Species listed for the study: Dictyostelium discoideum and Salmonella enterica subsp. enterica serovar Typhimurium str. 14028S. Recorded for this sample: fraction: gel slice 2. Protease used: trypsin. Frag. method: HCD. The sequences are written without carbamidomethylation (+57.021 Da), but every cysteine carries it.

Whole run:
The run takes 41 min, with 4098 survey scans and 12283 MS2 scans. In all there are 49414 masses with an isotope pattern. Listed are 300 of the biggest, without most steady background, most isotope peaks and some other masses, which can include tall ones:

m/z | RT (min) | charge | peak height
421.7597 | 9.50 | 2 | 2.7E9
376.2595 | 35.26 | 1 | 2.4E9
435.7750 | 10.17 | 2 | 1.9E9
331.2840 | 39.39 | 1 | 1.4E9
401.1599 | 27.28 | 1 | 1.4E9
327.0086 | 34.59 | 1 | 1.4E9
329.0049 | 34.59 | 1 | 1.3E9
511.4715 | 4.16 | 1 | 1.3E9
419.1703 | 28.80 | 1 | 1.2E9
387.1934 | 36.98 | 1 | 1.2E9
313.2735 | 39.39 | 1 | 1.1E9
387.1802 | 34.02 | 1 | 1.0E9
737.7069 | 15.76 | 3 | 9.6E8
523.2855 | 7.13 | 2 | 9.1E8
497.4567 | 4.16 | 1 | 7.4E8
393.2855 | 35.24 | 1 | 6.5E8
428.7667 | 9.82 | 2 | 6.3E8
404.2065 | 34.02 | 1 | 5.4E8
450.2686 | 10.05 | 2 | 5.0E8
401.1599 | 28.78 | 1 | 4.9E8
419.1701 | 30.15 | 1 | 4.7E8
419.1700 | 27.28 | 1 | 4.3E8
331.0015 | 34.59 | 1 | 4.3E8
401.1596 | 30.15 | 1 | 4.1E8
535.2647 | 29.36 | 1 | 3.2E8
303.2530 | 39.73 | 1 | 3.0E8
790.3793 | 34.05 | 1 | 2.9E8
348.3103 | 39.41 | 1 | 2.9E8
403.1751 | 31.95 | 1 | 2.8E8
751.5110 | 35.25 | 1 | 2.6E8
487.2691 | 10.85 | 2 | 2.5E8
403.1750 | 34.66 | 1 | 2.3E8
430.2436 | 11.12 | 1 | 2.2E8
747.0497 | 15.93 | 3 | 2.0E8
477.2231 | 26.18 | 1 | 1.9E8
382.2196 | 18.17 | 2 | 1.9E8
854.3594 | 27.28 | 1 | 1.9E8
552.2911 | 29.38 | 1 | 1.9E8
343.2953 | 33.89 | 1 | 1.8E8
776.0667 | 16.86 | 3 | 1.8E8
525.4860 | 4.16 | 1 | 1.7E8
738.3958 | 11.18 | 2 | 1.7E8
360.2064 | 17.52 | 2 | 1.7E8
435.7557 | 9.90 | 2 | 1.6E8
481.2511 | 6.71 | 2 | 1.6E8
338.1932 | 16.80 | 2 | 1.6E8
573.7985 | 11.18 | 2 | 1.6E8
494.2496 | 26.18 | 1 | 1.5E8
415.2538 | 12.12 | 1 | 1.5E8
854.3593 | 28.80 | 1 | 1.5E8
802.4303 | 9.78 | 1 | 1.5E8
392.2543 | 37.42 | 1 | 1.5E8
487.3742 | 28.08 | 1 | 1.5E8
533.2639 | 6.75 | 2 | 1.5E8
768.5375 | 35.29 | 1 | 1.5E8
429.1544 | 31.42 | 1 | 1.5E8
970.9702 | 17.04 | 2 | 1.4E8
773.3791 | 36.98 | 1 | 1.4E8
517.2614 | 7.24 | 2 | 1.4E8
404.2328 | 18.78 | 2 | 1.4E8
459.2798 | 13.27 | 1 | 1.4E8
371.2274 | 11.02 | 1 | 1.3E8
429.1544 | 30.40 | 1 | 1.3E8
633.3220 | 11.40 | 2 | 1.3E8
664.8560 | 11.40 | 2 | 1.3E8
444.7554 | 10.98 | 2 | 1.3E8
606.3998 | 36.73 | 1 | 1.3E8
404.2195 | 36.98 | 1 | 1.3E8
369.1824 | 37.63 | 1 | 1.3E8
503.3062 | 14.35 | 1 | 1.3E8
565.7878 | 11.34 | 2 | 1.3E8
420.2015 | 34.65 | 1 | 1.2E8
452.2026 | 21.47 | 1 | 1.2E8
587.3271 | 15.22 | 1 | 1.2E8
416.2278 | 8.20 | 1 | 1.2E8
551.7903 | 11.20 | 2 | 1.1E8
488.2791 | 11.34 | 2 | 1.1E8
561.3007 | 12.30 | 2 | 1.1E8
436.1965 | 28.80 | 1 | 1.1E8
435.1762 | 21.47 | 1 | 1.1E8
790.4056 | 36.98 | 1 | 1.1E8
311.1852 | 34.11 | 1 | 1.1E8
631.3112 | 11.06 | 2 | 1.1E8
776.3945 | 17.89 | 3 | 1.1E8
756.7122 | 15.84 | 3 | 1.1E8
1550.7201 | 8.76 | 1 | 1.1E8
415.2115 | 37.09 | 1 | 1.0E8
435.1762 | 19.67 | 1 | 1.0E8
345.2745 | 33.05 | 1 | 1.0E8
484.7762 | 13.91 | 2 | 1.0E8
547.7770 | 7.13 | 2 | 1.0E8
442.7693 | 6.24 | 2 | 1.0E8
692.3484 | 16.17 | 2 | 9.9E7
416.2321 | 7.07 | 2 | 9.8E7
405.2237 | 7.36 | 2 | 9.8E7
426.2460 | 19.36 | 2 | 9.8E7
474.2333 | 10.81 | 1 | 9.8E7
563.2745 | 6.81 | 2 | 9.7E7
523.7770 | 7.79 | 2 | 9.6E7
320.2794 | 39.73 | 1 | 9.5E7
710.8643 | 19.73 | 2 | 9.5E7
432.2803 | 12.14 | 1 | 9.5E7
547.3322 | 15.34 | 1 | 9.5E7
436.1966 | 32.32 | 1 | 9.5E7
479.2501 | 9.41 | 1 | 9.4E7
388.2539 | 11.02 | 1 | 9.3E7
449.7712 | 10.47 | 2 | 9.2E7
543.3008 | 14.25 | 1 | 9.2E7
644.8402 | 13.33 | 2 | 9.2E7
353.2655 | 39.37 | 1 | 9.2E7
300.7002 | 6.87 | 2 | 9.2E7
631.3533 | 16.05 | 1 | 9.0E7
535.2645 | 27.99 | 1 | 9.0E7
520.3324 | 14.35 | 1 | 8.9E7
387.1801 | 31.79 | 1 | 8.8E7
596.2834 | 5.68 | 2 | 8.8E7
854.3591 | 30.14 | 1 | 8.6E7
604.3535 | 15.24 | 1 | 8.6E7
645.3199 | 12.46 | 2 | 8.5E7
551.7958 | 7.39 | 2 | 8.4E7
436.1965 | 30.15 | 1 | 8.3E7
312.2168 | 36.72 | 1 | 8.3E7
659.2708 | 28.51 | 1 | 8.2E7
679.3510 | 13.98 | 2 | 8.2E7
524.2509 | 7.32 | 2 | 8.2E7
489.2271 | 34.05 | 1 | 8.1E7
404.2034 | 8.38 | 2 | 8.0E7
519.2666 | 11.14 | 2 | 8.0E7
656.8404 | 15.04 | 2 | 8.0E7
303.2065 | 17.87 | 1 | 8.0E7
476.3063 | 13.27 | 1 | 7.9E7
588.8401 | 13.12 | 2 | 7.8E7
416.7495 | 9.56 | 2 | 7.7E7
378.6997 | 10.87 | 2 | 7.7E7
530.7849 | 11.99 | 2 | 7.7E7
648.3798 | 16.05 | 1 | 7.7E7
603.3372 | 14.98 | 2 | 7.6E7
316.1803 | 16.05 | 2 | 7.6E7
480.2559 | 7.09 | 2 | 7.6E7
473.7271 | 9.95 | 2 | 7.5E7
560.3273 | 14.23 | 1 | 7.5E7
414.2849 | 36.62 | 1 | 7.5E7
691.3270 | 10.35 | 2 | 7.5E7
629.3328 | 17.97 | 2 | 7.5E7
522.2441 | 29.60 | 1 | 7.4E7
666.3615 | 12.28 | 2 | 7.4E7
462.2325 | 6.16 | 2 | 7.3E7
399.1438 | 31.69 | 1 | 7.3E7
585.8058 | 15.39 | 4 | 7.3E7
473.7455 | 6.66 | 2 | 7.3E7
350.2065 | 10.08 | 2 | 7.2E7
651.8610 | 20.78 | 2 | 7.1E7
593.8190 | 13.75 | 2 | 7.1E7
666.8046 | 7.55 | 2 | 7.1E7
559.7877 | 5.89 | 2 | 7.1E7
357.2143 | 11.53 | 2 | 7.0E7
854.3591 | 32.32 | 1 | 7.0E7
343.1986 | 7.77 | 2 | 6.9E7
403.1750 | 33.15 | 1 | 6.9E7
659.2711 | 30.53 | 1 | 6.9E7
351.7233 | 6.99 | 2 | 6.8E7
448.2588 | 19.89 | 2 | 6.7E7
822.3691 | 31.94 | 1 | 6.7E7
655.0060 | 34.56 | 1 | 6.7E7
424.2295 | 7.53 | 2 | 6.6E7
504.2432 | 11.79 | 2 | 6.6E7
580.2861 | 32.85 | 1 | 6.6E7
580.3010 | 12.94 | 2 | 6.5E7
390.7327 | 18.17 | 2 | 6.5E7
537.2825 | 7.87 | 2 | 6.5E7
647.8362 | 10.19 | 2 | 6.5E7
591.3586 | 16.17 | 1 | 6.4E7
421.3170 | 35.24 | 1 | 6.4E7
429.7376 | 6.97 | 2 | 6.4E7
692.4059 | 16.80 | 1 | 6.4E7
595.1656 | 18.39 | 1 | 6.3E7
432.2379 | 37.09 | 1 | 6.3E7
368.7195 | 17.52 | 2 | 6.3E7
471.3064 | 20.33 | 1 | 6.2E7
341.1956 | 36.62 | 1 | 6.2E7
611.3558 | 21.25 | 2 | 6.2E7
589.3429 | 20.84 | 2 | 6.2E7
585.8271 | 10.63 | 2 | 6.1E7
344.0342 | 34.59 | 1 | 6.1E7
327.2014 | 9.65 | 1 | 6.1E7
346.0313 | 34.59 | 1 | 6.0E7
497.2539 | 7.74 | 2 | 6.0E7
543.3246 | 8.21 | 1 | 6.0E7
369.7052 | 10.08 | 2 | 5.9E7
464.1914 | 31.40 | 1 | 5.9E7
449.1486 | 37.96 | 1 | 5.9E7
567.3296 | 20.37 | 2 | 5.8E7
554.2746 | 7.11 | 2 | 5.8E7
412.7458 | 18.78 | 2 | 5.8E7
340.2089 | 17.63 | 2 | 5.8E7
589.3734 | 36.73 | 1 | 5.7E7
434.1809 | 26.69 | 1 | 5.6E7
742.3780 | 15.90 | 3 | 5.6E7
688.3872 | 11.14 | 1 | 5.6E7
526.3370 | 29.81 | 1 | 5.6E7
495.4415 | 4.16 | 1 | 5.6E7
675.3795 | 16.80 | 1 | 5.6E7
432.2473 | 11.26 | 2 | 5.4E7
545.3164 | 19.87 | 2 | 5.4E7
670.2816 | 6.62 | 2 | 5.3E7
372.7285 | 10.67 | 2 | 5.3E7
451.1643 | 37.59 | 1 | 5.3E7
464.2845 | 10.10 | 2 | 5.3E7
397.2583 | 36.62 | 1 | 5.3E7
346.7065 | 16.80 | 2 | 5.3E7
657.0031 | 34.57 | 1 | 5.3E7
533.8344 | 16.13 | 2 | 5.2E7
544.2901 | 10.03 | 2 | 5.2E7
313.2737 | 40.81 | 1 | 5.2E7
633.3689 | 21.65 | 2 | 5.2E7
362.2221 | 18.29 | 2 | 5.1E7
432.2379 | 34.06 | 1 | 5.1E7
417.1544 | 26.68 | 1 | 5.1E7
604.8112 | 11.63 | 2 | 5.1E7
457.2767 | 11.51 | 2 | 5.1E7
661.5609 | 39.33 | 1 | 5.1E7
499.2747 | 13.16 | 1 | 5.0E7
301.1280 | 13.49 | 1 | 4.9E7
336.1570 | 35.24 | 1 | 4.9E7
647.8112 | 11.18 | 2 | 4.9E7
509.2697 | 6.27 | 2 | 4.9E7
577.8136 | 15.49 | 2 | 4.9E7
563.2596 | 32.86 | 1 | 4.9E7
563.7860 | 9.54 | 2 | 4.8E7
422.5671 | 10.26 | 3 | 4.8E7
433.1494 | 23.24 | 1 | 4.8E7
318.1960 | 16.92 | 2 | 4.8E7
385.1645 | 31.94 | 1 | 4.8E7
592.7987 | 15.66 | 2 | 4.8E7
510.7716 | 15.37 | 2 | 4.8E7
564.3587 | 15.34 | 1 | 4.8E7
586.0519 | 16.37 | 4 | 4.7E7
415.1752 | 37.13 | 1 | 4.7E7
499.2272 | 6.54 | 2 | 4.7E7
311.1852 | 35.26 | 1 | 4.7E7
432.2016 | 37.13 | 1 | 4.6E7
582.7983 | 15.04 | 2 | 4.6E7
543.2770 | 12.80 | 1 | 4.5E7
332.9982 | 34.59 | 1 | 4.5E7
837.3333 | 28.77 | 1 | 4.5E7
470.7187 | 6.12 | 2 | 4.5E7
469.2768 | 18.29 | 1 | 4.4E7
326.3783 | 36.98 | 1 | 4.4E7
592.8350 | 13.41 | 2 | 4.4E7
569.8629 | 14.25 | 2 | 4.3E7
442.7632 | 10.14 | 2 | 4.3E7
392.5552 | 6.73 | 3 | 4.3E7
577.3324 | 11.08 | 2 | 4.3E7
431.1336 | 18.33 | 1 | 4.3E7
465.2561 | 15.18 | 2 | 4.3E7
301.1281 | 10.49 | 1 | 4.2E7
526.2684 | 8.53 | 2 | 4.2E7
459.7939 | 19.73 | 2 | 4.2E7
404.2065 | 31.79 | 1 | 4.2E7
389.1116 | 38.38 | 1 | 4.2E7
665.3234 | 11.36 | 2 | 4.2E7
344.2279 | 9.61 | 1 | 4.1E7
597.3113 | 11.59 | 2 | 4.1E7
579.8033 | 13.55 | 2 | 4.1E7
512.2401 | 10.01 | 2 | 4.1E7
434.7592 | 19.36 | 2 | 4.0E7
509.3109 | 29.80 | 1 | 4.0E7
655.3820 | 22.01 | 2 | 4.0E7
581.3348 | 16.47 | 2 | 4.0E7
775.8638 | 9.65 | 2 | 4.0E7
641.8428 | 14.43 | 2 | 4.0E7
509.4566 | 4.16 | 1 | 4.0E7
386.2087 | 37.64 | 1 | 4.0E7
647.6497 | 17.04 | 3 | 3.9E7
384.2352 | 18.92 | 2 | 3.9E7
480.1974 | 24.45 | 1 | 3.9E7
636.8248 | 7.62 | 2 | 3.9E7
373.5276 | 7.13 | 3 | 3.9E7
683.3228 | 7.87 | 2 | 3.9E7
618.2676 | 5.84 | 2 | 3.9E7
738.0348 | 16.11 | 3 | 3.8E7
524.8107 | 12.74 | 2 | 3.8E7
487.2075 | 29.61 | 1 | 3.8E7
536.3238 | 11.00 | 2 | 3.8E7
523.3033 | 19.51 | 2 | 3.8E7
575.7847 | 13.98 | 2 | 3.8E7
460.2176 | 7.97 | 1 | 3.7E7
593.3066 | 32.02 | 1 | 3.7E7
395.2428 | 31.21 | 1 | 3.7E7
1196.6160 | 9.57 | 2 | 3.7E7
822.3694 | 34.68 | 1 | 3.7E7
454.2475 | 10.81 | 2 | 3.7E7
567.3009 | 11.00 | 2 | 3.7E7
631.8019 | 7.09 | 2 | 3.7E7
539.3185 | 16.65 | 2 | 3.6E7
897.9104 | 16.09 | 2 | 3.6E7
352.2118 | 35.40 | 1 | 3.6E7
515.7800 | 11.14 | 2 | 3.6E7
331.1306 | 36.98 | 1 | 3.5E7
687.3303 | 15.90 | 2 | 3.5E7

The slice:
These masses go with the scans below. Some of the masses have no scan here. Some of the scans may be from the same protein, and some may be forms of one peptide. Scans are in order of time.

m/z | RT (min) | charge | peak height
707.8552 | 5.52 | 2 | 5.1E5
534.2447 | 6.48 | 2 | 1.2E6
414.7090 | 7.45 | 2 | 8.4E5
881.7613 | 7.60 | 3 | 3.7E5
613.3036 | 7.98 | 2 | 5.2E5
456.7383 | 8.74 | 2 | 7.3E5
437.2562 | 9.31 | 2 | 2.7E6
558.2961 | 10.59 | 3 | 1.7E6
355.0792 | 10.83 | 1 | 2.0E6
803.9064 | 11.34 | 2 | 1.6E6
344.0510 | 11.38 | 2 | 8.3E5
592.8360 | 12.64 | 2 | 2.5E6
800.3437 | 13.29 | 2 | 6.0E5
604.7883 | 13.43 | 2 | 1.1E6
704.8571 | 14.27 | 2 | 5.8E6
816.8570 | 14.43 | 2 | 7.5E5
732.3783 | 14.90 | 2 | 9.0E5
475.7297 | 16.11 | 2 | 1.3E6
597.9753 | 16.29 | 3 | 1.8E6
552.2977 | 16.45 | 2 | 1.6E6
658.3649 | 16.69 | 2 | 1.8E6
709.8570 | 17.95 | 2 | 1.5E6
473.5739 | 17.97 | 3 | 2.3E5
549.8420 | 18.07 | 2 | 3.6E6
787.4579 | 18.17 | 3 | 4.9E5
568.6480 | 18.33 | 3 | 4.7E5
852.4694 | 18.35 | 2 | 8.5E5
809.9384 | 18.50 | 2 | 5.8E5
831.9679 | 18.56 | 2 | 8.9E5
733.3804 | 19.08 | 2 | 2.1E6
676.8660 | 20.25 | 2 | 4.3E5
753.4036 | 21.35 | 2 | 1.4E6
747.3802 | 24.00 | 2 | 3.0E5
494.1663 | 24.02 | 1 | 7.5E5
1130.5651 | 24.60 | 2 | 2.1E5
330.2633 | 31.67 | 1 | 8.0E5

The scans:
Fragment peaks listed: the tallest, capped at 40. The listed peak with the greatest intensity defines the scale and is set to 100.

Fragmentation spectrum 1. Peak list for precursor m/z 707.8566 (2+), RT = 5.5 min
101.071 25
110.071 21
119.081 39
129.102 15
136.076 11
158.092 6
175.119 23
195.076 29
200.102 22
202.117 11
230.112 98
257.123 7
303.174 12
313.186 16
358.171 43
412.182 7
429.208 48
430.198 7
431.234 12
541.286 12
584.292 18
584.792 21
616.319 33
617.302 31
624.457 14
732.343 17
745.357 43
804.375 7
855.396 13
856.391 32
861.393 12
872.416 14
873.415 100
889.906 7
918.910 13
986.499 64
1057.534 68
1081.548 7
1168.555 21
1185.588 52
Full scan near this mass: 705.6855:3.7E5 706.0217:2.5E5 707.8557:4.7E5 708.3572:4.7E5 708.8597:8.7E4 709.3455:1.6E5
Fragment annotation: 175.119: y1, 303.174: y2, 431.234: y3, 616.319: y5, 745.357: y6, 873.415: y7, 986.499: y8, 1057.534: y9, 1185.588: y10, 230.112: b2, 358.171: b3, 429.208: b4, 158.092: y1-NH3, 541.286: y4-H2O, 856.391: y7-NH3, 1168.555: y10-NH3, 584.792: y10-NH3++, 412.182: b4-NH3, 202.117: a2, 200.102: QA internal, 257.123: QQ internal, 313.186: QAI internal, 101.071: imm. Q
Sequences that fit:
- TQQAIQQ[+0.9840]GQQQR, 50%
- TQQAIQQGQ[+0.9840]QQR, 40%
The peaks do not settle the modification site.
Protein: TPR repeat-containing protein DDB_G0287407 (DDB_G0287407, Q54KD0)

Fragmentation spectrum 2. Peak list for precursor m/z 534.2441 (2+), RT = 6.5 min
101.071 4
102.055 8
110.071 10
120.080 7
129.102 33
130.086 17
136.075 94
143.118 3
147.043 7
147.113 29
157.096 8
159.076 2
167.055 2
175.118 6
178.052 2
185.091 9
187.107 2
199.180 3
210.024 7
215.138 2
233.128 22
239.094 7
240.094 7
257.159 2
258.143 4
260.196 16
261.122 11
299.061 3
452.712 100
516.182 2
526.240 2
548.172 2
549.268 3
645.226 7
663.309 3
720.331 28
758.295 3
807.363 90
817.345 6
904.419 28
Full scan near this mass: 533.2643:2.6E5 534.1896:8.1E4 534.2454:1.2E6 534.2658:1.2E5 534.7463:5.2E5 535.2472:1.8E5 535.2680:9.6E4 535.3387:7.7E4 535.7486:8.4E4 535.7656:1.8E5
Fragment annotation: 147.113: y1, 260.196: y2, 549.268: y4, 663.309: y5, 720.331: y6, 807.363: y7, 904.419: y8, 452.712: y8++, 261.122: b2, 129.102: y1-H2O, 130.086: y1-NH3, 233.128: a2, 157.096: PS-CO internal, 185.091: PS internal, 516.182: PSGNC internal, 645.226: PSGNCE internal, 102.055: imm. E, 136.075: imm. Y
Sequences that fit:
- YPSGNCELK, 99%
Protein: TPR repeat-containing protein DDB_G0287407 (DDB_G0287407, Q54KD0)

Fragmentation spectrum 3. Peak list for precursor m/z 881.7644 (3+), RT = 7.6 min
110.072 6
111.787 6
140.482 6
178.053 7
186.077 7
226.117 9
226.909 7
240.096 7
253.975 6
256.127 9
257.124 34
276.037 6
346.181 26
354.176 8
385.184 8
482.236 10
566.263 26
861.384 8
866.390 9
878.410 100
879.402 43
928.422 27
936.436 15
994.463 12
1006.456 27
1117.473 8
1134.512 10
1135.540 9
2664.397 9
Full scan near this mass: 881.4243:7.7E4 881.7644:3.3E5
Fragment annotation: 346.181: y3, 566.263: y5, 878.410: y8, 1006.456: y9, 1134.512: y10, 936.436: y16++, 861.384: y8-NH3, 1117.473: y10-NH3, 879.402: y15-NH3++, 256.127: b3-H2O, 226.117: QP internal, 257.124: QQ internal, 354.176: QQP internal, 482.236: QQQP internal
Sequences that fit:
- VSSLQQQPQQQQQQQPSQGYGNR isolated at M+1, 90%
Protein: TPR repeat-containing protein DDB_G0287407 (DDB_G0287407, Q54KD0)

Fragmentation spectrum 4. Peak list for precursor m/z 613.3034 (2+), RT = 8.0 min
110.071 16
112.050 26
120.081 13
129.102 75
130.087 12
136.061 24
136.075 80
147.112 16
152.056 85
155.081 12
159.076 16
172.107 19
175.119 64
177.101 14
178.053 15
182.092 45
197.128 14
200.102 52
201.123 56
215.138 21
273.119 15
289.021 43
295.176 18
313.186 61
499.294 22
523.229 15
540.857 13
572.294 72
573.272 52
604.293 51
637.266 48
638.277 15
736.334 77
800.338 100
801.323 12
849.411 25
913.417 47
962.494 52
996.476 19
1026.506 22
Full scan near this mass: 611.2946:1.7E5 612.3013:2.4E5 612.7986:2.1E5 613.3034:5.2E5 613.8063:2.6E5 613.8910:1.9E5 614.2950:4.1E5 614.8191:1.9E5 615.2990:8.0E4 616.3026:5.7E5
Fragment annotation: 175.119: y1, 523.229: y4, 637.266: y5, 800.338: y6, 913.417: y7, 1026.506: y8, 200.102: b2, 313.186: b3, 573.272: y5-CH4SO, 736.334: y6-CH4SO, 182.092: b2-H2O, 295.176: b3-H2O, 172.107: a2, 604.293: parent-H2O++, 136.075: imm. Y
Sequences that fit:
- QALLYNSM[+15.9949]NR, 99%
Protein: TPR repeat-containing protein DDB_G0287407 (DDB_G0287407, Q54KD0)

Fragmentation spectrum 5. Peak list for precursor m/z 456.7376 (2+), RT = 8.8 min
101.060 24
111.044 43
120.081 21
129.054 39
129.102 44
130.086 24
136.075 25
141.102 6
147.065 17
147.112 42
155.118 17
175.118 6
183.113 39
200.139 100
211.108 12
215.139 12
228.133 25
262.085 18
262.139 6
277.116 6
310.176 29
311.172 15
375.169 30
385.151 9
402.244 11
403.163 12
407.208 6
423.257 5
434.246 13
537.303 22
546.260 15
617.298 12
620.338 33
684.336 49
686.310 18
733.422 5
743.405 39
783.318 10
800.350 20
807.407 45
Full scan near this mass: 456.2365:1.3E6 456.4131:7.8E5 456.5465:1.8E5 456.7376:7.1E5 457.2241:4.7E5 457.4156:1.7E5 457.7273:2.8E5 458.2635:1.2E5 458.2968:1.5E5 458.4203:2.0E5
Fragment annotation: 147.112: y1, 310.176: y2, 423.257: y3, 537.303: y4, 684.336: y5, 228.133: b2, 375.169: b3, 129.102: y1-H2O, 130.086: y1-NH3, 620.338: y5-CH4SO, 733.422: y6-CH4SO, 211.108: b2-NH3, 311.172: b3-CH4SO, 200.139: a2, 136.075: imm. Y
Sequences that fit:
- NLM[+15.9949]NLYK isolated at M+1, 99%
Protein: Cytochrome c oxidase subunit 3 (cox3, O21049)

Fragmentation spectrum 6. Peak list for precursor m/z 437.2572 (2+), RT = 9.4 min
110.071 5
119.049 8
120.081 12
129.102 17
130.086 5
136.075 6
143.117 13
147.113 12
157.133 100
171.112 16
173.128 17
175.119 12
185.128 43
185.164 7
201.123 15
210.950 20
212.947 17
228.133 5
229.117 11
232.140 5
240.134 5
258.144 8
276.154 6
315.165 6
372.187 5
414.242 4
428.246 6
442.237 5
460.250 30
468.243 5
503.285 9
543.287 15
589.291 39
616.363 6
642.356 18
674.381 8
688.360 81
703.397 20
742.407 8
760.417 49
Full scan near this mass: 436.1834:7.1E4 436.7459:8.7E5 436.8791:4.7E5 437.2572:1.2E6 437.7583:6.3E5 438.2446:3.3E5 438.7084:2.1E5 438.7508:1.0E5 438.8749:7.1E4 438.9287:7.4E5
Fragment annotation: 147.113: y1, 276.154: y2, 503.285: y4, 616.363: y5, 703.397: y6, 760.417: y7, 171.112: b2, 258.144: b3, 129.102: y1-H2O, 130.086: y1-NH3, 742.407: y7-H2O, 240.134: b3-H2O, 468.243: b5-NH3, 143.117: a2, 428.246: parent-H2O++, 315.165: SLN internal, 372.187: GSLN internal
Sequences that fit:
- LGSLNIEK, 99%
Protein: TPR repeat-containing protein DDB_G0287407 (DDB_G0287407, Q54KD0)

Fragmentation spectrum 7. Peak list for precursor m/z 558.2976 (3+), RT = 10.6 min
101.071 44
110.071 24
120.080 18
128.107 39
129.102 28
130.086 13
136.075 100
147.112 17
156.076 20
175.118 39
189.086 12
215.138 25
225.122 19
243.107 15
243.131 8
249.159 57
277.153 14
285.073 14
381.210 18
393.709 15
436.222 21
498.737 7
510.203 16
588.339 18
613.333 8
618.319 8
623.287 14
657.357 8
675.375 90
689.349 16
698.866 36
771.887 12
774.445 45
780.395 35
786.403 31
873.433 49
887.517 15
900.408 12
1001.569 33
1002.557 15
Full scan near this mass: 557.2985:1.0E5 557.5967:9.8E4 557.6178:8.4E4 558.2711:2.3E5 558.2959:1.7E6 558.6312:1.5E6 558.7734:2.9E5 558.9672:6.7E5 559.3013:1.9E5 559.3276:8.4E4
Fragment annotation: 175.118: y1, 588.339: y5, 675.375: y6, 774.445: y7, 1001.569: y9, 613.333: y11++, 698.866: y13++, 780.395: y14++, 277.153: b2, 771.887: y14-NH3++, 249.159: a2, 101.071: imm. Q, 110.071: imm. H, 136.075: imm. Y
Sequences that fit:
- IYGNSHNLVSATQIR, 99%
Protein: TPR repeat-containing protein DDB_G0287407 (DDB_G0287407, Q54KD0)

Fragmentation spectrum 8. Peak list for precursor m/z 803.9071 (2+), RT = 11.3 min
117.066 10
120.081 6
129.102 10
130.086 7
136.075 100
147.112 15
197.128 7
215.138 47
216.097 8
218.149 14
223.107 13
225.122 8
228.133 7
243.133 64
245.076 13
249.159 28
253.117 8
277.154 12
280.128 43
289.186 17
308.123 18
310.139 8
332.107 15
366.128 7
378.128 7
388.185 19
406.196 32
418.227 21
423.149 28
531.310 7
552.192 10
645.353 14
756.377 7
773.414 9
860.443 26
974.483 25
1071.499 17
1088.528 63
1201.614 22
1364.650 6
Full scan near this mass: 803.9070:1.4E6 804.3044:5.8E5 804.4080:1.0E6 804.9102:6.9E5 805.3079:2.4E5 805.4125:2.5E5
Fragment annotation: 147.112: y1, 218.149: y2, 289.186: y3, 418.227: y4, 531.310: y5, 645.353: y6, 773.414: y7, 860.443: y8, 974.483: y9, 1088.528: y10, 1201.614: y11, 243.133: b2, 406.196: b3, 129.102: y1-H2O, 130.086: y1-NH3, 1071.499: y10-NH3, 225.122: b2-H2O, 388.185: b3-H2O, 215.138: a2, 216.097: SQ internal, 228.133: IN internal, 249.159: LY-CO internal, 277.154: LY internal, 136.075: imm. Y
Sequences that fit:
- ELYINNSQNIEAAK, 99%
Protein: TPR repeat-containing protein DDB_G0287407 (DDB_G0287407, Q54KD0)

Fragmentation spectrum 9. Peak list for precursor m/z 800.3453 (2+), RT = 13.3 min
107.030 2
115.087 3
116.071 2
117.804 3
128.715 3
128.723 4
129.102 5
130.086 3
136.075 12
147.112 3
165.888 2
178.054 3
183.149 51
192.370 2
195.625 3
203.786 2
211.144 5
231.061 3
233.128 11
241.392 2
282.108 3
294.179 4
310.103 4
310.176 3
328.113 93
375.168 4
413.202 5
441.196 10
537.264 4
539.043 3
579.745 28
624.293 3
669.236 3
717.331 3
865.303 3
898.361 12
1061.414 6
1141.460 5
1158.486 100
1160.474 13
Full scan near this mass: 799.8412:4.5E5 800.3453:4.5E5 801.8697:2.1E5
Fragment annotation: 147.112: y1, 294.179: y2, 537.264: y4, 624.293: y5, 898.361: y7, 1158.486: y9, 579.745: y9++, 231.061: b2, 328.113: b3, 441.196: b4, 129.102: y1-H2O, 130.086: y1-NH3, 1141.460: y9-NH3, 310.103: b3-H2O, 413.202: a4, 183.149: PI-CO internal, 211.144: PI internal, 375.168: PYN internal, 136.075: imm. Y
Sequences that fit:
- DDPIPYNCSNEFK isolated at M+1, 99%
Protein: TPR repeat-containing protein DDB_G0287407 (DDB_G0287407, Q54KD0)

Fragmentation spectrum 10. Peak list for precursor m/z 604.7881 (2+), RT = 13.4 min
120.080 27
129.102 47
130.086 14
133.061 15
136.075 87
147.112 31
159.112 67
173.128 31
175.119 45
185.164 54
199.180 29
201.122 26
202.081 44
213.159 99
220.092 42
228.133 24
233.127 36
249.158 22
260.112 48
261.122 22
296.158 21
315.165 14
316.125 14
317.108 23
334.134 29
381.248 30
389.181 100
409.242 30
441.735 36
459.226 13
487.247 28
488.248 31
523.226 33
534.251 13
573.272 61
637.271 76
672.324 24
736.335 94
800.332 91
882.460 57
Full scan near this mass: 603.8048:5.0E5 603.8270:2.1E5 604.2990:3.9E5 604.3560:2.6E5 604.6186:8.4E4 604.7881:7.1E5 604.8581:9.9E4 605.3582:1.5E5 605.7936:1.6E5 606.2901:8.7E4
Relative to scan 4, this peptide measures about 17.03 Da lighter. The peaks in common include scan 4's y1, y4, y5 and y6. Moved by the same mass: scan 4's b3 to 296.158.
Fragment annotation: 175.119: y1, 523.226: y4, 637.271: y5, 800.332: y6, 296.158: b3, 409.242: b4, 459.226: y4-CH4SO, 573.272: y5-CH4SO, 736.335: y6-CH4SO, 381.248: a4, 136.075: imm. Y
Sequences that fit:
- [-17.0265]-QALLYNSM[+15.9949]NR, 98%
Protein: TPR repeat-containing protein DDB_G0287407 (DDB_G0287407, Q54KD0)

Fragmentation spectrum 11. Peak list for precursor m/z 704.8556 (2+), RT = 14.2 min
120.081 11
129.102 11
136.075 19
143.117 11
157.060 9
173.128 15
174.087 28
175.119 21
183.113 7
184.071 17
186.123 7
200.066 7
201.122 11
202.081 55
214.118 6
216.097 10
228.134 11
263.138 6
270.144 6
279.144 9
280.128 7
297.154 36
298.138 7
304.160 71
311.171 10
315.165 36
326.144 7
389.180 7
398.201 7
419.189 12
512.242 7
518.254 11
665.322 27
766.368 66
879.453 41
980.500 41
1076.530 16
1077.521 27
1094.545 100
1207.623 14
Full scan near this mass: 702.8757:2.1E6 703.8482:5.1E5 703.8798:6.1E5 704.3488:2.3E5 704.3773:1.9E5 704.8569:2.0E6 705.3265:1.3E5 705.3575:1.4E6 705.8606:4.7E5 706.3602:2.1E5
Fragment annotation: 175.119: y1, 304.160: y2, 419.189: y3, 518.254: y4, 665.322: y5, 766.368: y6, 879.453: y7, 980.500: y8, 1094.545: y9, 1207.623: y10, 202.081: b2, 315.165: b3, 1076.530: y9-H2O, 1077.521: y9-NH3, 184.071: b2-H2O, 297.154: b3-H2O, 298.138: b3-NH3, 512.242: b5-H2O, 174.087: a2, 173.128: SI-CO internal, 183.113: SI-H2O internal, 201.122: SI internal, 216.097: NT internal, 228.134: IN internal, 120.081: imm. F
Sequences that fit:
- NSINTLTFVDER, 99%
Protein: Cytochrome c oxidase subunit 3 (cox3, O21049)

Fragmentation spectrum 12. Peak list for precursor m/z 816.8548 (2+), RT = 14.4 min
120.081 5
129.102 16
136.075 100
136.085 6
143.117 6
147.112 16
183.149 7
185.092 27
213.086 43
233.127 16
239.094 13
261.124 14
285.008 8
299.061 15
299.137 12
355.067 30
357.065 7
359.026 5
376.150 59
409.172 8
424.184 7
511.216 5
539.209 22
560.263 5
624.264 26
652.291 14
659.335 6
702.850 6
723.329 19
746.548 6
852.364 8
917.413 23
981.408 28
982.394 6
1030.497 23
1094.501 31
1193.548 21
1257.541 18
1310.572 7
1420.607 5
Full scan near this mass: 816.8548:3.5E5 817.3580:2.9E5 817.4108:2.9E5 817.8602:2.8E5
Fragment annotation: 147.112: y1, 409.172: y3, 624.264: y5, 723.329: y6, 852.364: y7, 981.408: y8, 1094.501: y9, 1257.541: y10, 1420.607: y11, 213.086: b2, 376.150: b3, 539.209: b4, 652.291: b5, 129.102: y1-H2O, 560.263: y5-CH4SO, 659.335: y6-CH4SO, 917.413: y8-CH4SO, 1030.497: y9-CH4SO, 185.092: a2, 511.216: a4, 233.127: PY-CO internal, 261.124: PY internal, 424.184: PYY internal, 136.075: imm. Y
Sequences that fit:
- DPYYLEEVSQM[+15.9949]DK, 99%
Protein: TPR repeat-containing protein DDB_G0287407 (DDB_G0287407, Q54KD0)

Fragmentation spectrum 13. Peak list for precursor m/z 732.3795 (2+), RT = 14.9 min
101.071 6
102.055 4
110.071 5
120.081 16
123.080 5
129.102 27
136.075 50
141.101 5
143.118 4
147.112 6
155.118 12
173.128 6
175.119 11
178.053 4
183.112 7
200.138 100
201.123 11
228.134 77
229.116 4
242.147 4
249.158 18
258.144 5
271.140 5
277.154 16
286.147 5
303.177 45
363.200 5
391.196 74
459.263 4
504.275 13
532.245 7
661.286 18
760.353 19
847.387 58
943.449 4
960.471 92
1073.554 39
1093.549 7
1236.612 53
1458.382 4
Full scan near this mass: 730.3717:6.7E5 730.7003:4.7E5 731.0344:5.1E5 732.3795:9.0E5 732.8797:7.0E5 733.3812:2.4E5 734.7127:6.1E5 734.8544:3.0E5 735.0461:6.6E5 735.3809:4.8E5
Fragment annotation: 175.119: y1, 303.177: y2, 532.245: y4, 661.286: y5, 760.353: y6, 847.387: y7, 960.471: y8, 1073.554: y9, 1236.612: y10, 228.134: b2, 391.196: b3, 504.275: b4, 286.147: y2-NH3, 943.449: y8-NH3, 200.138: a2, 363.200: a3, 173.128: LS-CO internal, 183.112: LS-H2O internal, 201.123: LS internal, 229.116: VE internal, 249.158: IY-CO internal, 277.154: IY internal, 101.071: imm. Q, 102.055: imm. E, 136.075: imm. Y
Sequences that fit:
- NIYILSVENDQR, 99%
Protein: TPR repeat-containing protein DDB_G0287407 (DDB_G0287407, Q54KD0)

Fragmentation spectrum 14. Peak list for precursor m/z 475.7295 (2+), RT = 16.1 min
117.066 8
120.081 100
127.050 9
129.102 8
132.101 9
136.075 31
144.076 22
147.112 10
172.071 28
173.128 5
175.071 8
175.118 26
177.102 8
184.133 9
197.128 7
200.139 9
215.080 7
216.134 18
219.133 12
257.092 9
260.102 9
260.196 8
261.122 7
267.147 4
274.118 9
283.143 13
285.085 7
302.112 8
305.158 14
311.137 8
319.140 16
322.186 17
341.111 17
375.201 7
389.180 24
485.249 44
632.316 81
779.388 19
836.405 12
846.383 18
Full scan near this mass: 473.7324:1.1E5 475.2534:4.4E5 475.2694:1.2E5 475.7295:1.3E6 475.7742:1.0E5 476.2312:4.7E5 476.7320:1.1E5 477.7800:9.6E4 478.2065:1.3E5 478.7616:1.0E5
Fragment annotation: 175.118: y1, 322.186: y2, 485.249: y3, 632.316: y4, 779.388: y5, 836.405: y6, 172.071: b2, 319.140: b3, 305.158: y2-NH3, 302.112: b3-NH3, 144.076: a2, 283.143: FY-CO internal, 311.137: FY internal, 120.081: imm. F, 136.075: imm. Y
Sequences that fit:
- NGFFYFR, 99%
Protein: TPR repeat-containing protein DDB_G0287407 (DDB_G0287407, Q54KD0)

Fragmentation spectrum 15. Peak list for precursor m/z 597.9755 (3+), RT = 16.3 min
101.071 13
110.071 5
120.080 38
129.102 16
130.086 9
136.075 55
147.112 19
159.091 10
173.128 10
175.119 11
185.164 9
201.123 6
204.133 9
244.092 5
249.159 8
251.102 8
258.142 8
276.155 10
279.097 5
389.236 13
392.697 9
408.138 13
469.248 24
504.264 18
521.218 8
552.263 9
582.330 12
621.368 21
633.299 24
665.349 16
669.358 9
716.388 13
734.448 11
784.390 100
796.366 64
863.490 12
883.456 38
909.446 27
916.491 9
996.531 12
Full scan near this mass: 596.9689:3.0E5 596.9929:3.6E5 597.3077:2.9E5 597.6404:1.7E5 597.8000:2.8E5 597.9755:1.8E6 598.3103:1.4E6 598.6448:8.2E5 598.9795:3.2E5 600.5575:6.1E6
Fragment annotation: 147.112: y1, 276.155: y2, 389.236: y3, 504.264: y4, 633.299: y5, 796.366: y6, 909.446: y7, 469.248: b4, 582.330: b5, 669.358: b6, 784.390: b7, 392.697: b7++, 883.456: b8, 996.531: b9, 129.102: y1-H2O, 130.086: y1-NH3, 258.142: y2-H2O, 173.128: LS-CO internal, 201.123: LS internal, 408.138: YED internal, 521.218: LYED internal, 136.075: imm. Y
Sequences that fit:
- RPTNLSDVLYEDLEK, 99%
Protein: TPR repeat-containing protein DDB_G0287407 (DDB_G0287407, Q54KD0)

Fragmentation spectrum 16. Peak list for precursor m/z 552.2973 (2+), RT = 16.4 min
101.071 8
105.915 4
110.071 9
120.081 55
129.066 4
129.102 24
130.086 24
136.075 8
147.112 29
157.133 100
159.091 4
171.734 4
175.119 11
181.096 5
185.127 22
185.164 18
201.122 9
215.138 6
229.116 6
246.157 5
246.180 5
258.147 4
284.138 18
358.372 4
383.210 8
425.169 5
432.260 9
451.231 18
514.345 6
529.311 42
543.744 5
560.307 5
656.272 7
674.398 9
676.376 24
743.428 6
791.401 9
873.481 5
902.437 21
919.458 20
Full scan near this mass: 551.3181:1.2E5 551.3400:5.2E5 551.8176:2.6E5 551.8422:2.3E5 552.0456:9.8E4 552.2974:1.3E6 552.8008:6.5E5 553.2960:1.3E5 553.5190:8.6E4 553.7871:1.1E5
Fragment annotation: 147.112: y1, 246.180: y2, 432.260: y3, 529.311: y4, 676.376: y5, 791.401: y6, 919.458: y7, 185.127: b2, 129.102: y1-H2O, 130.086: y1-NH3, 902.437: y7-NH3, 451.231: y7-H2O++, 157.133: a2, 284.138: PW internal, 101.071: imm. Q, 120.081: imm. F, 159.091: imm. W
Sequences that fit:
- AIQDFPWVK, 99%
Protein: TPR repeat-containing protein DDB_G0287407 (DDB_G0287407, Q54KD0)

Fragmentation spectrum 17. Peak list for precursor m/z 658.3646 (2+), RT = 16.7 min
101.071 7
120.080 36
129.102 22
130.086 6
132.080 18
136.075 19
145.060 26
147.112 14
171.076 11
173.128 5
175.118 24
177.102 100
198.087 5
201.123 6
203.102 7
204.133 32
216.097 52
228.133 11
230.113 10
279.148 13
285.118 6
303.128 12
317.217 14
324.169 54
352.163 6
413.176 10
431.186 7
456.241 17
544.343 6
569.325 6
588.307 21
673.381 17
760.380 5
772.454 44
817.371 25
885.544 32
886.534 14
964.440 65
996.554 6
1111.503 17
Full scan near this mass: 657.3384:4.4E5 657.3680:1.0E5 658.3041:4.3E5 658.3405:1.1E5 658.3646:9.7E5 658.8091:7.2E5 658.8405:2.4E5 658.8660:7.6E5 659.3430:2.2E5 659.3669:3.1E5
Fragment annotation: 147.112: y1, 204.133: y2, 317.217: y3, 544.343: y5, 673.381: y6, 772.454: y7, 885.544: y8, 145.060: b2, 216.097: b3, 303.128: b4, 431.186: b5, 129.102: y1-H2O, 130.086: y1-NH3, 198.087: b3-H2O, 285.118: b4-H2O, 413.176: b5-H2O, 456.241: IVEN internal, 101.071: imm. Q
Sequences that fit:
- SGASQIVENLIGK, 99%
Protein: TPR repeat-containing protein DDB_G0287407 (DDB_G0287407, Q54KD0)

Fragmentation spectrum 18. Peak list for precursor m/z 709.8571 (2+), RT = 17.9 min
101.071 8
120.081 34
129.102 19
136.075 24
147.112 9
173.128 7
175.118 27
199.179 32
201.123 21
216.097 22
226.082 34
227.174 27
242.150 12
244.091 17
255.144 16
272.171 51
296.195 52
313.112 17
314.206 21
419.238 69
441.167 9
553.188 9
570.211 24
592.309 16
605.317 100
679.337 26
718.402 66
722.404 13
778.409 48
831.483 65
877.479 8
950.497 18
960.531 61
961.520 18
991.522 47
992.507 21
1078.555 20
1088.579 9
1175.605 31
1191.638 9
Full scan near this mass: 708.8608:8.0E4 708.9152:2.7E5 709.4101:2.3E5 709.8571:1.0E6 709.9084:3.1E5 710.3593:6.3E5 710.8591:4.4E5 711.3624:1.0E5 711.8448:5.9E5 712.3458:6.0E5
Fragment annotation: 175.118: y1, 272.171: y2, 419.238: y3, 605.317: y4, 718.402: y5, 831.483: y6, 960.531: y7, 1088.579: y8, 1175.605: y9, 244.091: b2, 255.144: y2-NH3, 226.082: b2-H2O, 313.112: b3-H2O, 441.167: b4-H2O, 570.211: b5-H2O, 216.097: a2, 199.179: LI-CO internal, 227.174: LI internal, 101.071: imm. Q, 120.081: imm. F
Sequences that fit:
- ENSQELIWFPR, 99%
Protein: TPR repeat-containing protein DDB_G0287407 (DDB_G0287407, Q54KD0)

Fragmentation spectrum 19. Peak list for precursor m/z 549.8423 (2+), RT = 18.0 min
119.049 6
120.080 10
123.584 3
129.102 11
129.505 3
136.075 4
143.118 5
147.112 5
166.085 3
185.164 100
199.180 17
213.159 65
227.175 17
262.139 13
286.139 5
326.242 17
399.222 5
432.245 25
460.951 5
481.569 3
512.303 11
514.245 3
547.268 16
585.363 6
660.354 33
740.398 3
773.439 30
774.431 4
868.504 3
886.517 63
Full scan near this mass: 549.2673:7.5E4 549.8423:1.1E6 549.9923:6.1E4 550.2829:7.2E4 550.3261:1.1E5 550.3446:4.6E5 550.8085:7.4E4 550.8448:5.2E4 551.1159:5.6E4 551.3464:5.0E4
Fragment annotation: 147.112: y1, 262.139: y2, 432.245: y4, 547.268: y5, 660.354: y6, 773.439: y7, 886.517: y8, 213.159: b2, 326.242: b3, 129.102: y1-H2O, 868.504: y8-H2O, 185.164: a2, 199.180: LL-CO internal, 227.175: LL internal, 286.139: IDG internal, 399.222: LIDG internal
Sequences that fit:
- LVLLIDGLDK, 99%
Protein: TPR repeat-containing protein DDB_G0287407 (DDB_G0287407, Q54KD0)

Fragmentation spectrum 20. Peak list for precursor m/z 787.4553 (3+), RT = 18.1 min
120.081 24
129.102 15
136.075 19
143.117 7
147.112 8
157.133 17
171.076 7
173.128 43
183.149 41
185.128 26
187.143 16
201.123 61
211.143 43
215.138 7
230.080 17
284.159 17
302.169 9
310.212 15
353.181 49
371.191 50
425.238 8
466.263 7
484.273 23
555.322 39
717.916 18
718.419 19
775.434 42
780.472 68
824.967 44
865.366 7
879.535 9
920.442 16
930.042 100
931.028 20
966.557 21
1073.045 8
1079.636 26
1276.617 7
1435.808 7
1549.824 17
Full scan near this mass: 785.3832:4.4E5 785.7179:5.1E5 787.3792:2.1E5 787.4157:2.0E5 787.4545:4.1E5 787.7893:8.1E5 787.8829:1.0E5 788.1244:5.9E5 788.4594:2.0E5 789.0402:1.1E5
Fragment annotation: 555.322: y5, 780.472: y7, 879.535: y8, 966.557: y9, 1079.636: y10, 717.916: y14++, 775.434: y15++, 824.967: y16++, 930.042: y18++, 201.123: b2, 302.169: b3, 284.159: b3-H2O, 371.191: b4-H2O, 484.273: b5-H2O, 173.128: a2, 183.149: LP-CO internal, 187.143: IT-CO internal, 211.143: LP internal, 215.138: IT internal, 310.212: PIV internal, 425.238: PIVN[+0.9840] internal, 718.419: y14++ 13C
Sequences that fit:
- SITSLPIVN[+0.9840]GQAVLSVPKPPVSR, 65%
- SITSLPIVNGQ[+0.9840]AVLSVPKPPVSR, 30%
The peaks do not settle the modification site.
Protein: TPR repeat-containing protein DDB_G0287407 (DDB_G0287407, Q54KD0)

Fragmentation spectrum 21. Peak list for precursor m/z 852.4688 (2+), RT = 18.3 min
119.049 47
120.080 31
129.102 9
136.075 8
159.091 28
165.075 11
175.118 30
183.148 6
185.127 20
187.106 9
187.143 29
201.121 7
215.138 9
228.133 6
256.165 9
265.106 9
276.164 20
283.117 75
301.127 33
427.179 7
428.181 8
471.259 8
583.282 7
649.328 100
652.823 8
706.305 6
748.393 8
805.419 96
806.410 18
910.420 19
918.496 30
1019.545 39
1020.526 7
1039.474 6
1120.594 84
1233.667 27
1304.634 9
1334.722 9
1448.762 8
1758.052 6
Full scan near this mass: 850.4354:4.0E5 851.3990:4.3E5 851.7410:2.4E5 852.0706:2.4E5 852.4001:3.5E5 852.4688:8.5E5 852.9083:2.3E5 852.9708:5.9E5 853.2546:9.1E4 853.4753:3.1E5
Fragment annotation: 175.118: y1, 276.164: y2, 649.328: y5, 748.393: y6, 805.419: y7, 918.496: y8, 1019.545: y9, 1120.594: y10, 1233.667: y11, 1334.722: y12, 1448.762: y13, 185.127: b2, 256.165: b3, 471.259: b5, 187.143: TL-CO internal, 215.138: TL internal, 120.080: imm. F
Sequences that fit:
- LAANTLTTLGVPFETR, 99%
Protein: Bifunctional purine synthesis protein purC/E (purC/E, Q54QE4)

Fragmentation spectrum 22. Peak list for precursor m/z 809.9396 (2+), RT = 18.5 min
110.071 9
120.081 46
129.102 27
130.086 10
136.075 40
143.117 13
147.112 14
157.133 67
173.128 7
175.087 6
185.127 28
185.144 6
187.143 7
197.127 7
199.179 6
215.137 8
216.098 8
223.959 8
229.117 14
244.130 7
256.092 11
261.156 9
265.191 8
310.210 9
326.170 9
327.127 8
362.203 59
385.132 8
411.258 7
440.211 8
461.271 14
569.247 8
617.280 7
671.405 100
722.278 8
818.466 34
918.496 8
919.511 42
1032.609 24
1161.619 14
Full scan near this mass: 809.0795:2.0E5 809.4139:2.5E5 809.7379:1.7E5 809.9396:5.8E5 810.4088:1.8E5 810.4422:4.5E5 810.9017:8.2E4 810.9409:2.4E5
Fragment annotation: 147.112: y1, 261.156: y2, 362.203: y3, 461.271: y4, 671.405: y6, 818.466: y7, 919.511: y8, 1032.609: y9, 185.127: b2, 129.102: y1-H2O, 130.086: y1-NH3, 244.130: y2-NH3, 440.211: b5-H2O, 569.247: b6-H2O, 157.133: a2, 187.143: LT-CO internal, 197.127: LT-H2O internal, 215.137: LT internal, 216.098: TN internal, 229.117: LD internal, 310.210: PLV internal, 411.258: PLVT internal, 120.081: imm. F
Sequences that fit:
- ALDGTELTFPLVTNK, 99%
Protein: Bifunctional purine synthesis protein purC/E (purC/E, Q54QE4)

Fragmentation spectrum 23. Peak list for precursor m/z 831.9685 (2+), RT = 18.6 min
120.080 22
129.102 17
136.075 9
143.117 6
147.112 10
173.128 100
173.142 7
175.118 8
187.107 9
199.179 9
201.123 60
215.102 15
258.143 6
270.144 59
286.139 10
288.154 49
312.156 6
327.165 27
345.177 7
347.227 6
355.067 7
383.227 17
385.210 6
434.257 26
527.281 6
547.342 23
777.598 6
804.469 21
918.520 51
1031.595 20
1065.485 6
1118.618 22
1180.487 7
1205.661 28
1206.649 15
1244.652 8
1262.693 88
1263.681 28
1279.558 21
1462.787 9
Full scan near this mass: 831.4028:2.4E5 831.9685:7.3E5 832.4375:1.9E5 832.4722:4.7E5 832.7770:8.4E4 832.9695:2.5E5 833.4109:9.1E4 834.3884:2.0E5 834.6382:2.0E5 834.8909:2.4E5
Fragment annotation: 147.112: y1, 347.227: y3, 434.257: y4, 547.342: y5, 804.469: y8, 918.520: y9, 1031.595: y10, 1118.618: y11, 1205.661: y12, 1262.693: y13, 1462.787: y15, 201.123: b2, 288.154: b3, 129.102: y1-H2O, 270.144: b3-H2O, 383.227: b4-H2O, 527.281: b6-H2O, 173.128: a2, 258.143: SIG internal, 345.177: SIGS internal
Sequences that fit:
- SISIGSSINSGLLSSLK, 99%
Protein: TPR repeat-containing protein DDB_G0287407 (DDB_G0287407, Q54KD0)

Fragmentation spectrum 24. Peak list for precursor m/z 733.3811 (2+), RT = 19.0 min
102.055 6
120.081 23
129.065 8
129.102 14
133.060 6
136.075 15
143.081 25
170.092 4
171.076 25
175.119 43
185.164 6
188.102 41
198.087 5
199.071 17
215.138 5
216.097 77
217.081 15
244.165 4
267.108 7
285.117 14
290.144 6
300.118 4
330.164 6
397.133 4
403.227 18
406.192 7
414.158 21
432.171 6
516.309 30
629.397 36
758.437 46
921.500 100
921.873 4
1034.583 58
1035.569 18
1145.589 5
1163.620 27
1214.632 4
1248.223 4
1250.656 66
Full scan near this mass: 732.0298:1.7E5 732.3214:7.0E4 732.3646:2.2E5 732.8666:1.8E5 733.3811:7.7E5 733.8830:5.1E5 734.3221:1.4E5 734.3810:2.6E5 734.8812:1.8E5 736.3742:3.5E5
Fragment annotation: 175.119: y1, 290.144: y2, 403.227: y3, 516.309: y4, 629.397: y5, 758.437: y6, 921.500: y7, 1034.583: y8, 1163.620: y9, 1250.656: y10, 216.097: b2, 432.171: b4, 198.087: b2-H2O, 199.071: b2-NH3, 285.117: b3-H2O, 414.158: b4-H2O, 188.102: a2, 217.081: SE internal, 330.164: SEL internal, 406.192: ELY internal, 102.055: imm. E, 136.075: imm. Y
Sequences that fit:
- NTSELYEIILDR, 99%
Protein: TPR repeat-containing protein DDB_G0287407 (DDB_G0287407, Q54KD0)

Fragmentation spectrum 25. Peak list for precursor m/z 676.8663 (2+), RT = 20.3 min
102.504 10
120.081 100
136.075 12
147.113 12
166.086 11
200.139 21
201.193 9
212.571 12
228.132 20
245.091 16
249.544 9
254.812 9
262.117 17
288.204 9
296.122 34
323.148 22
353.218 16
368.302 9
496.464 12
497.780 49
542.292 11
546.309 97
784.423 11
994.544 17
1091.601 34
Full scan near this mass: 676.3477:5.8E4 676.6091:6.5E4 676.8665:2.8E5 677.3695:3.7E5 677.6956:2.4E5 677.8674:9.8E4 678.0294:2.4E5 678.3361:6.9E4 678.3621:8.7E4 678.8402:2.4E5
Fragment annotation: 147.113: y1, 542.292: y4, 784.423: y6, 994.544: y8, 497.780: y8++, 1091.601: y9, 546.309: y9++, 262.117: b2, 245.091: b2-NH3, 120.081: imm. F
Sequences that fit:
- FNPPLIEFTFK, 98%
Protein: Bifunctional purine synthesis protein purC/E (purC/E, Q54QE4)

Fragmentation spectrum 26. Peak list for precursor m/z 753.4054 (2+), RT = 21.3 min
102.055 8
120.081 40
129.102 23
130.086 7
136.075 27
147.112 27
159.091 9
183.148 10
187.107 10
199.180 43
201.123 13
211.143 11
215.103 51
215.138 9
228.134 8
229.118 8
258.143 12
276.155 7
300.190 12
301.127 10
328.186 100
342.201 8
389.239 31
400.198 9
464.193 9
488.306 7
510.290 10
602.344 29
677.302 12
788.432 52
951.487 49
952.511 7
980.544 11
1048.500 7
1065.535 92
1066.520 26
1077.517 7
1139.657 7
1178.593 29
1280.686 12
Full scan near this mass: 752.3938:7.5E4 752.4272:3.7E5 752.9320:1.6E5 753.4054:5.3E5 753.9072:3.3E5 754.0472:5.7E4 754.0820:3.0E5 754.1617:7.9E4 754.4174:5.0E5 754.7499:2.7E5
Fragment annotation: 147.112: y1, 276.155: y2, 389.239: y3, 488.306: y4, 602.344: y5, 788.432: y6, 951.487: y7, 1065.535: y8, 215.103: b2, 328.186: b3, 129.102: y1-H2O, 130.086: y1-NH3, 258.143: y2-H2O, 1048.500: y8-NH3, 187.107: a2, 300.190: a3, 201.123: DL-CO internal, 228.134: IN internal, 229.118: DL internal, 301.127: WN internal, 342.201: DLI internal, 400.198: WNV internal, 464.193: NYW internal, 102.055: imm. E, 136.075: imm. Y, 159.091: imm. W
Sequences that fit:
- VDLINYWNVLEK, 99%
Protein: TPR repeat-containing protein DDB_G0287407 (DDB_G0287407, Q54KD0)

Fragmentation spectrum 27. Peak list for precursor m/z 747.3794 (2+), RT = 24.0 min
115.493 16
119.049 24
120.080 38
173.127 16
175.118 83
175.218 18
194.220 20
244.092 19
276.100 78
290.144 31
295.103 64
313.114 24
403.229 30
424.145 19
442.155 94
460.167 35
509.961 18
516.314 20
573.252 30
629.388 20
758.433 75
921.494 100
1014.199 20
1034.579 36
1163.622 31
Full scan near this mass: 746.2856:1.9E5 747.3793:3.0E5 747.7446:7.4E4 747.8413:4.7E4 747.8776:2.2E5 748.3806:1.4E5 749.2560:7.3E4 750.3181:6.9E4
Relative to scan 24, this peptide measures about 28.00 Da heavier. The peaks in common include scan 24's y2, y3, y4, y5, y6, y7, y8 and y9. Shifted by that mass: scan 24's b2 to 244.092, b4 to 460.167.
Fragment annotation: 175.118: y1, 290.144: y2, 403.229: y3, 516.314: y4, 629.388: y5, 758.433: y6, 921.494: y7, 1034.579: y8, 1163.622: y9, 244.092: b2, 460.167: b4, 573.252: b5, 313.114: b3-H2O, 442.155: b4-H2O
Sequences that fit:
- [+27.9949]-NTSELYEIILDR, 90%
Protein: TPR repeat-containing protein DDB_G0287407 (DDB_G0287407, Q54KD0)

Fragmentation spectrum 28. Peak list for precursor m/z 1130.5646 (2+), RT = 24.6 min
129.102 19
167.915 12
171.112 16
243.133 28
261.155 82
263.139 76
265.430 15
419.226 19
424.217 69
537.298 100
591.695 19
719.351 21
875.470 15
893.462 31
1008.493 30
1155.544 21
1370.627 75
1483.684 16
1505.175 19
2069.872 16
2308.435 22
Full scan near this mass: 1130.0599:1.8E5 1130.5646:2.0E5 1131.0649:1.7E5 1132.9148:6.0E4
Fragment annotation: 261.155: y2, 424.217: y3, 537.298: y4, 893.462: y8, 1008.493: y9, 1155.544: y10, 171.112: b2, 129.102: y1-H2O, 875.470: y8-H2O, 243.133: LE internal, 419.226: ASFL internal
Sequences that fit:
- VASFLEELSQFDGAEVLYNK isolated at M+1, 90%
Protein: TPR repeat-containing protein DDB_G0287407 (DDB_G0287407, Q54KD0)

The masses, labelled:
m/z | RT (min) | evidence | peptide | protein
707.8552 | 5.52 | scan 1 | TQQAIQQ[+0.9840]GQQQR (site uncertain) | DDB_G0287407
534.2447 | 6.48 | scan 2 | YPSGNCELK | DDB_G0287407
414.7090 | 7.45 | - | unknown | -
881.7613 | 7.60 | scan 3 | VSSLQQQPQQQQQQQPSQGYGNR isolated at M+1 | DDB_G0287407
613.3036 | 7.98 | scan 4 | QALLYNSM[+15.9949]NR | DDB_G0287407
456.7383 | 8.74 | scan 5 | NLM[+15.9949]NLYK isolated at M+1 | cox3
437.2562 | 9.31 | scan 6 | LGSLNIEK | DDB_G0287407
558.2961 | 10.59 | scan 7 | IYGNSHNLVSATQIR | DDB_G0287407
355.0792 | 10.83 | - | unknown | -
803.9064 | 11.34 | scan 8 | ELYINNSQNIEAAK | DDB_G0287407
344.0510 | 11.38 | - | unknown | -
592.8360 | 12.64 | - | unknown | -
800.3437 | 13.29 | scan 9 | DDPIPYNCSNEFK isolated at M+1 | DDB_G0287407
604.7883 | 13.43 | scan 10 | [-17.0265]-QALLYNSM[+15.9949]NR | DDB_G0287407
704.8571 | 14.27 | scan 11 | NSINTLTFVDER | cox3
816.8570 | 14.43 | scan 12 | DPYYLEEVSQM[+15.9949]DK | DDB_G0287407
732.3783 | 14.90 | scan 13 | NIYILSVENDQR | DDB_G0287407
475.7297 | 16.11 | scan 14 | NGFFYFR | DDB_G0287407
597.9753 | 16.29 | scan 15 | RPTNLSDVLYEDLEK | DDB_G0287407
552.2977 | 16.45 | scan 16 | AIQDFPWVK | DDB_G0287407
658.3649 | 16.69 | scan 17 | SGASQIVENLIGK | DDB_G0287407
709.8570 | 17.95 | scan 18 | ENSQELIWFPR | DDB_G0287407
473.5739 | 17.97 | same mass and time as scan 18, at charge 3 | ENSQELIWFPR | DDB_G0287407
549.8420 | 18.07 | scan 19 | LVLLIDGLDK | DDB_G0287407
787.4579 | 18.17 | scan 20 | SITSLPIVN[+0.9840]GQAVLSVPKPPVSR (site uncertain) | DDB_G0287407
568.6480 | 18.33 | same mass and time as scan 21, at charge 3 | LAANTLTTLGVPFETR | purC/E
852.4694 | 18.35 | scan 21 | LAANTLTTLGVPFETR | purC/E
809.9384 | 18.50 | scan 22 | ALDGTELTFPLVTNK | purC/E
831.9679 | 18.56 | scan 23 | SISIGSSINSGLLSSLK | DDB_G0287407
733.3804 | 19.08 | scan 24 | NTSELYEIILDR | DDB_G0287407
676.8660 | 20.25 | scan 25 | FNPPLIEFTFK | purC/E
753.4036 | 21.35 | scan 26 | VDLINYWNVLEK | DDB_G0287407
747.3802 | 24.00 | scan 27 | [+27.9949]-NTSELYEIILDR | DDB_G0287407
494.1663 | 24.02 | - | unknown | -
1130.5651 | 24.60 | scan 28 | VASFLEELSQFDGAEVLYNK isolated at M+1 | DDB_G0287407
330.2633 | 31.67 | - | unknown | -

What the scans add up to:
- Scans 1, 2, 3, 4, 6, 7, 8, 9, 10, 12, 13, 14, 15, 16, 17, 18, 19, 20, 23, 24, 26, 27 and 28: 21 peptides of TPR repeat-containing protein DDB_G0287407 (DDB_G0287407, Q54KD0). These scans cover residues 9-20, 470-478, 502-521, 554-568, 574-582, 629-645, 777-786, 791-801, 904-915, 1059-1070, 1082-1094, 1116-1135, 1138-1151, 1284-1291, 1353-1377, 1441-1463, 1517-1528, 1546-1568 and 1623-1635 of its 1663 residues.
- Scans 5 and 11: 2 peptides of Cytochrome c oxidase subunit 3 (cox3, O21049). These scans cover residues 226-232 and 235-246 of its 435 residues.
- Scans 21, 22 and 25: 3 peptides of Bifunctional purine synthesis protein purC/E (purC/E, Q54QE4). These scans cover residues 130-140, 381-396 and 823-837 of its 997 residues.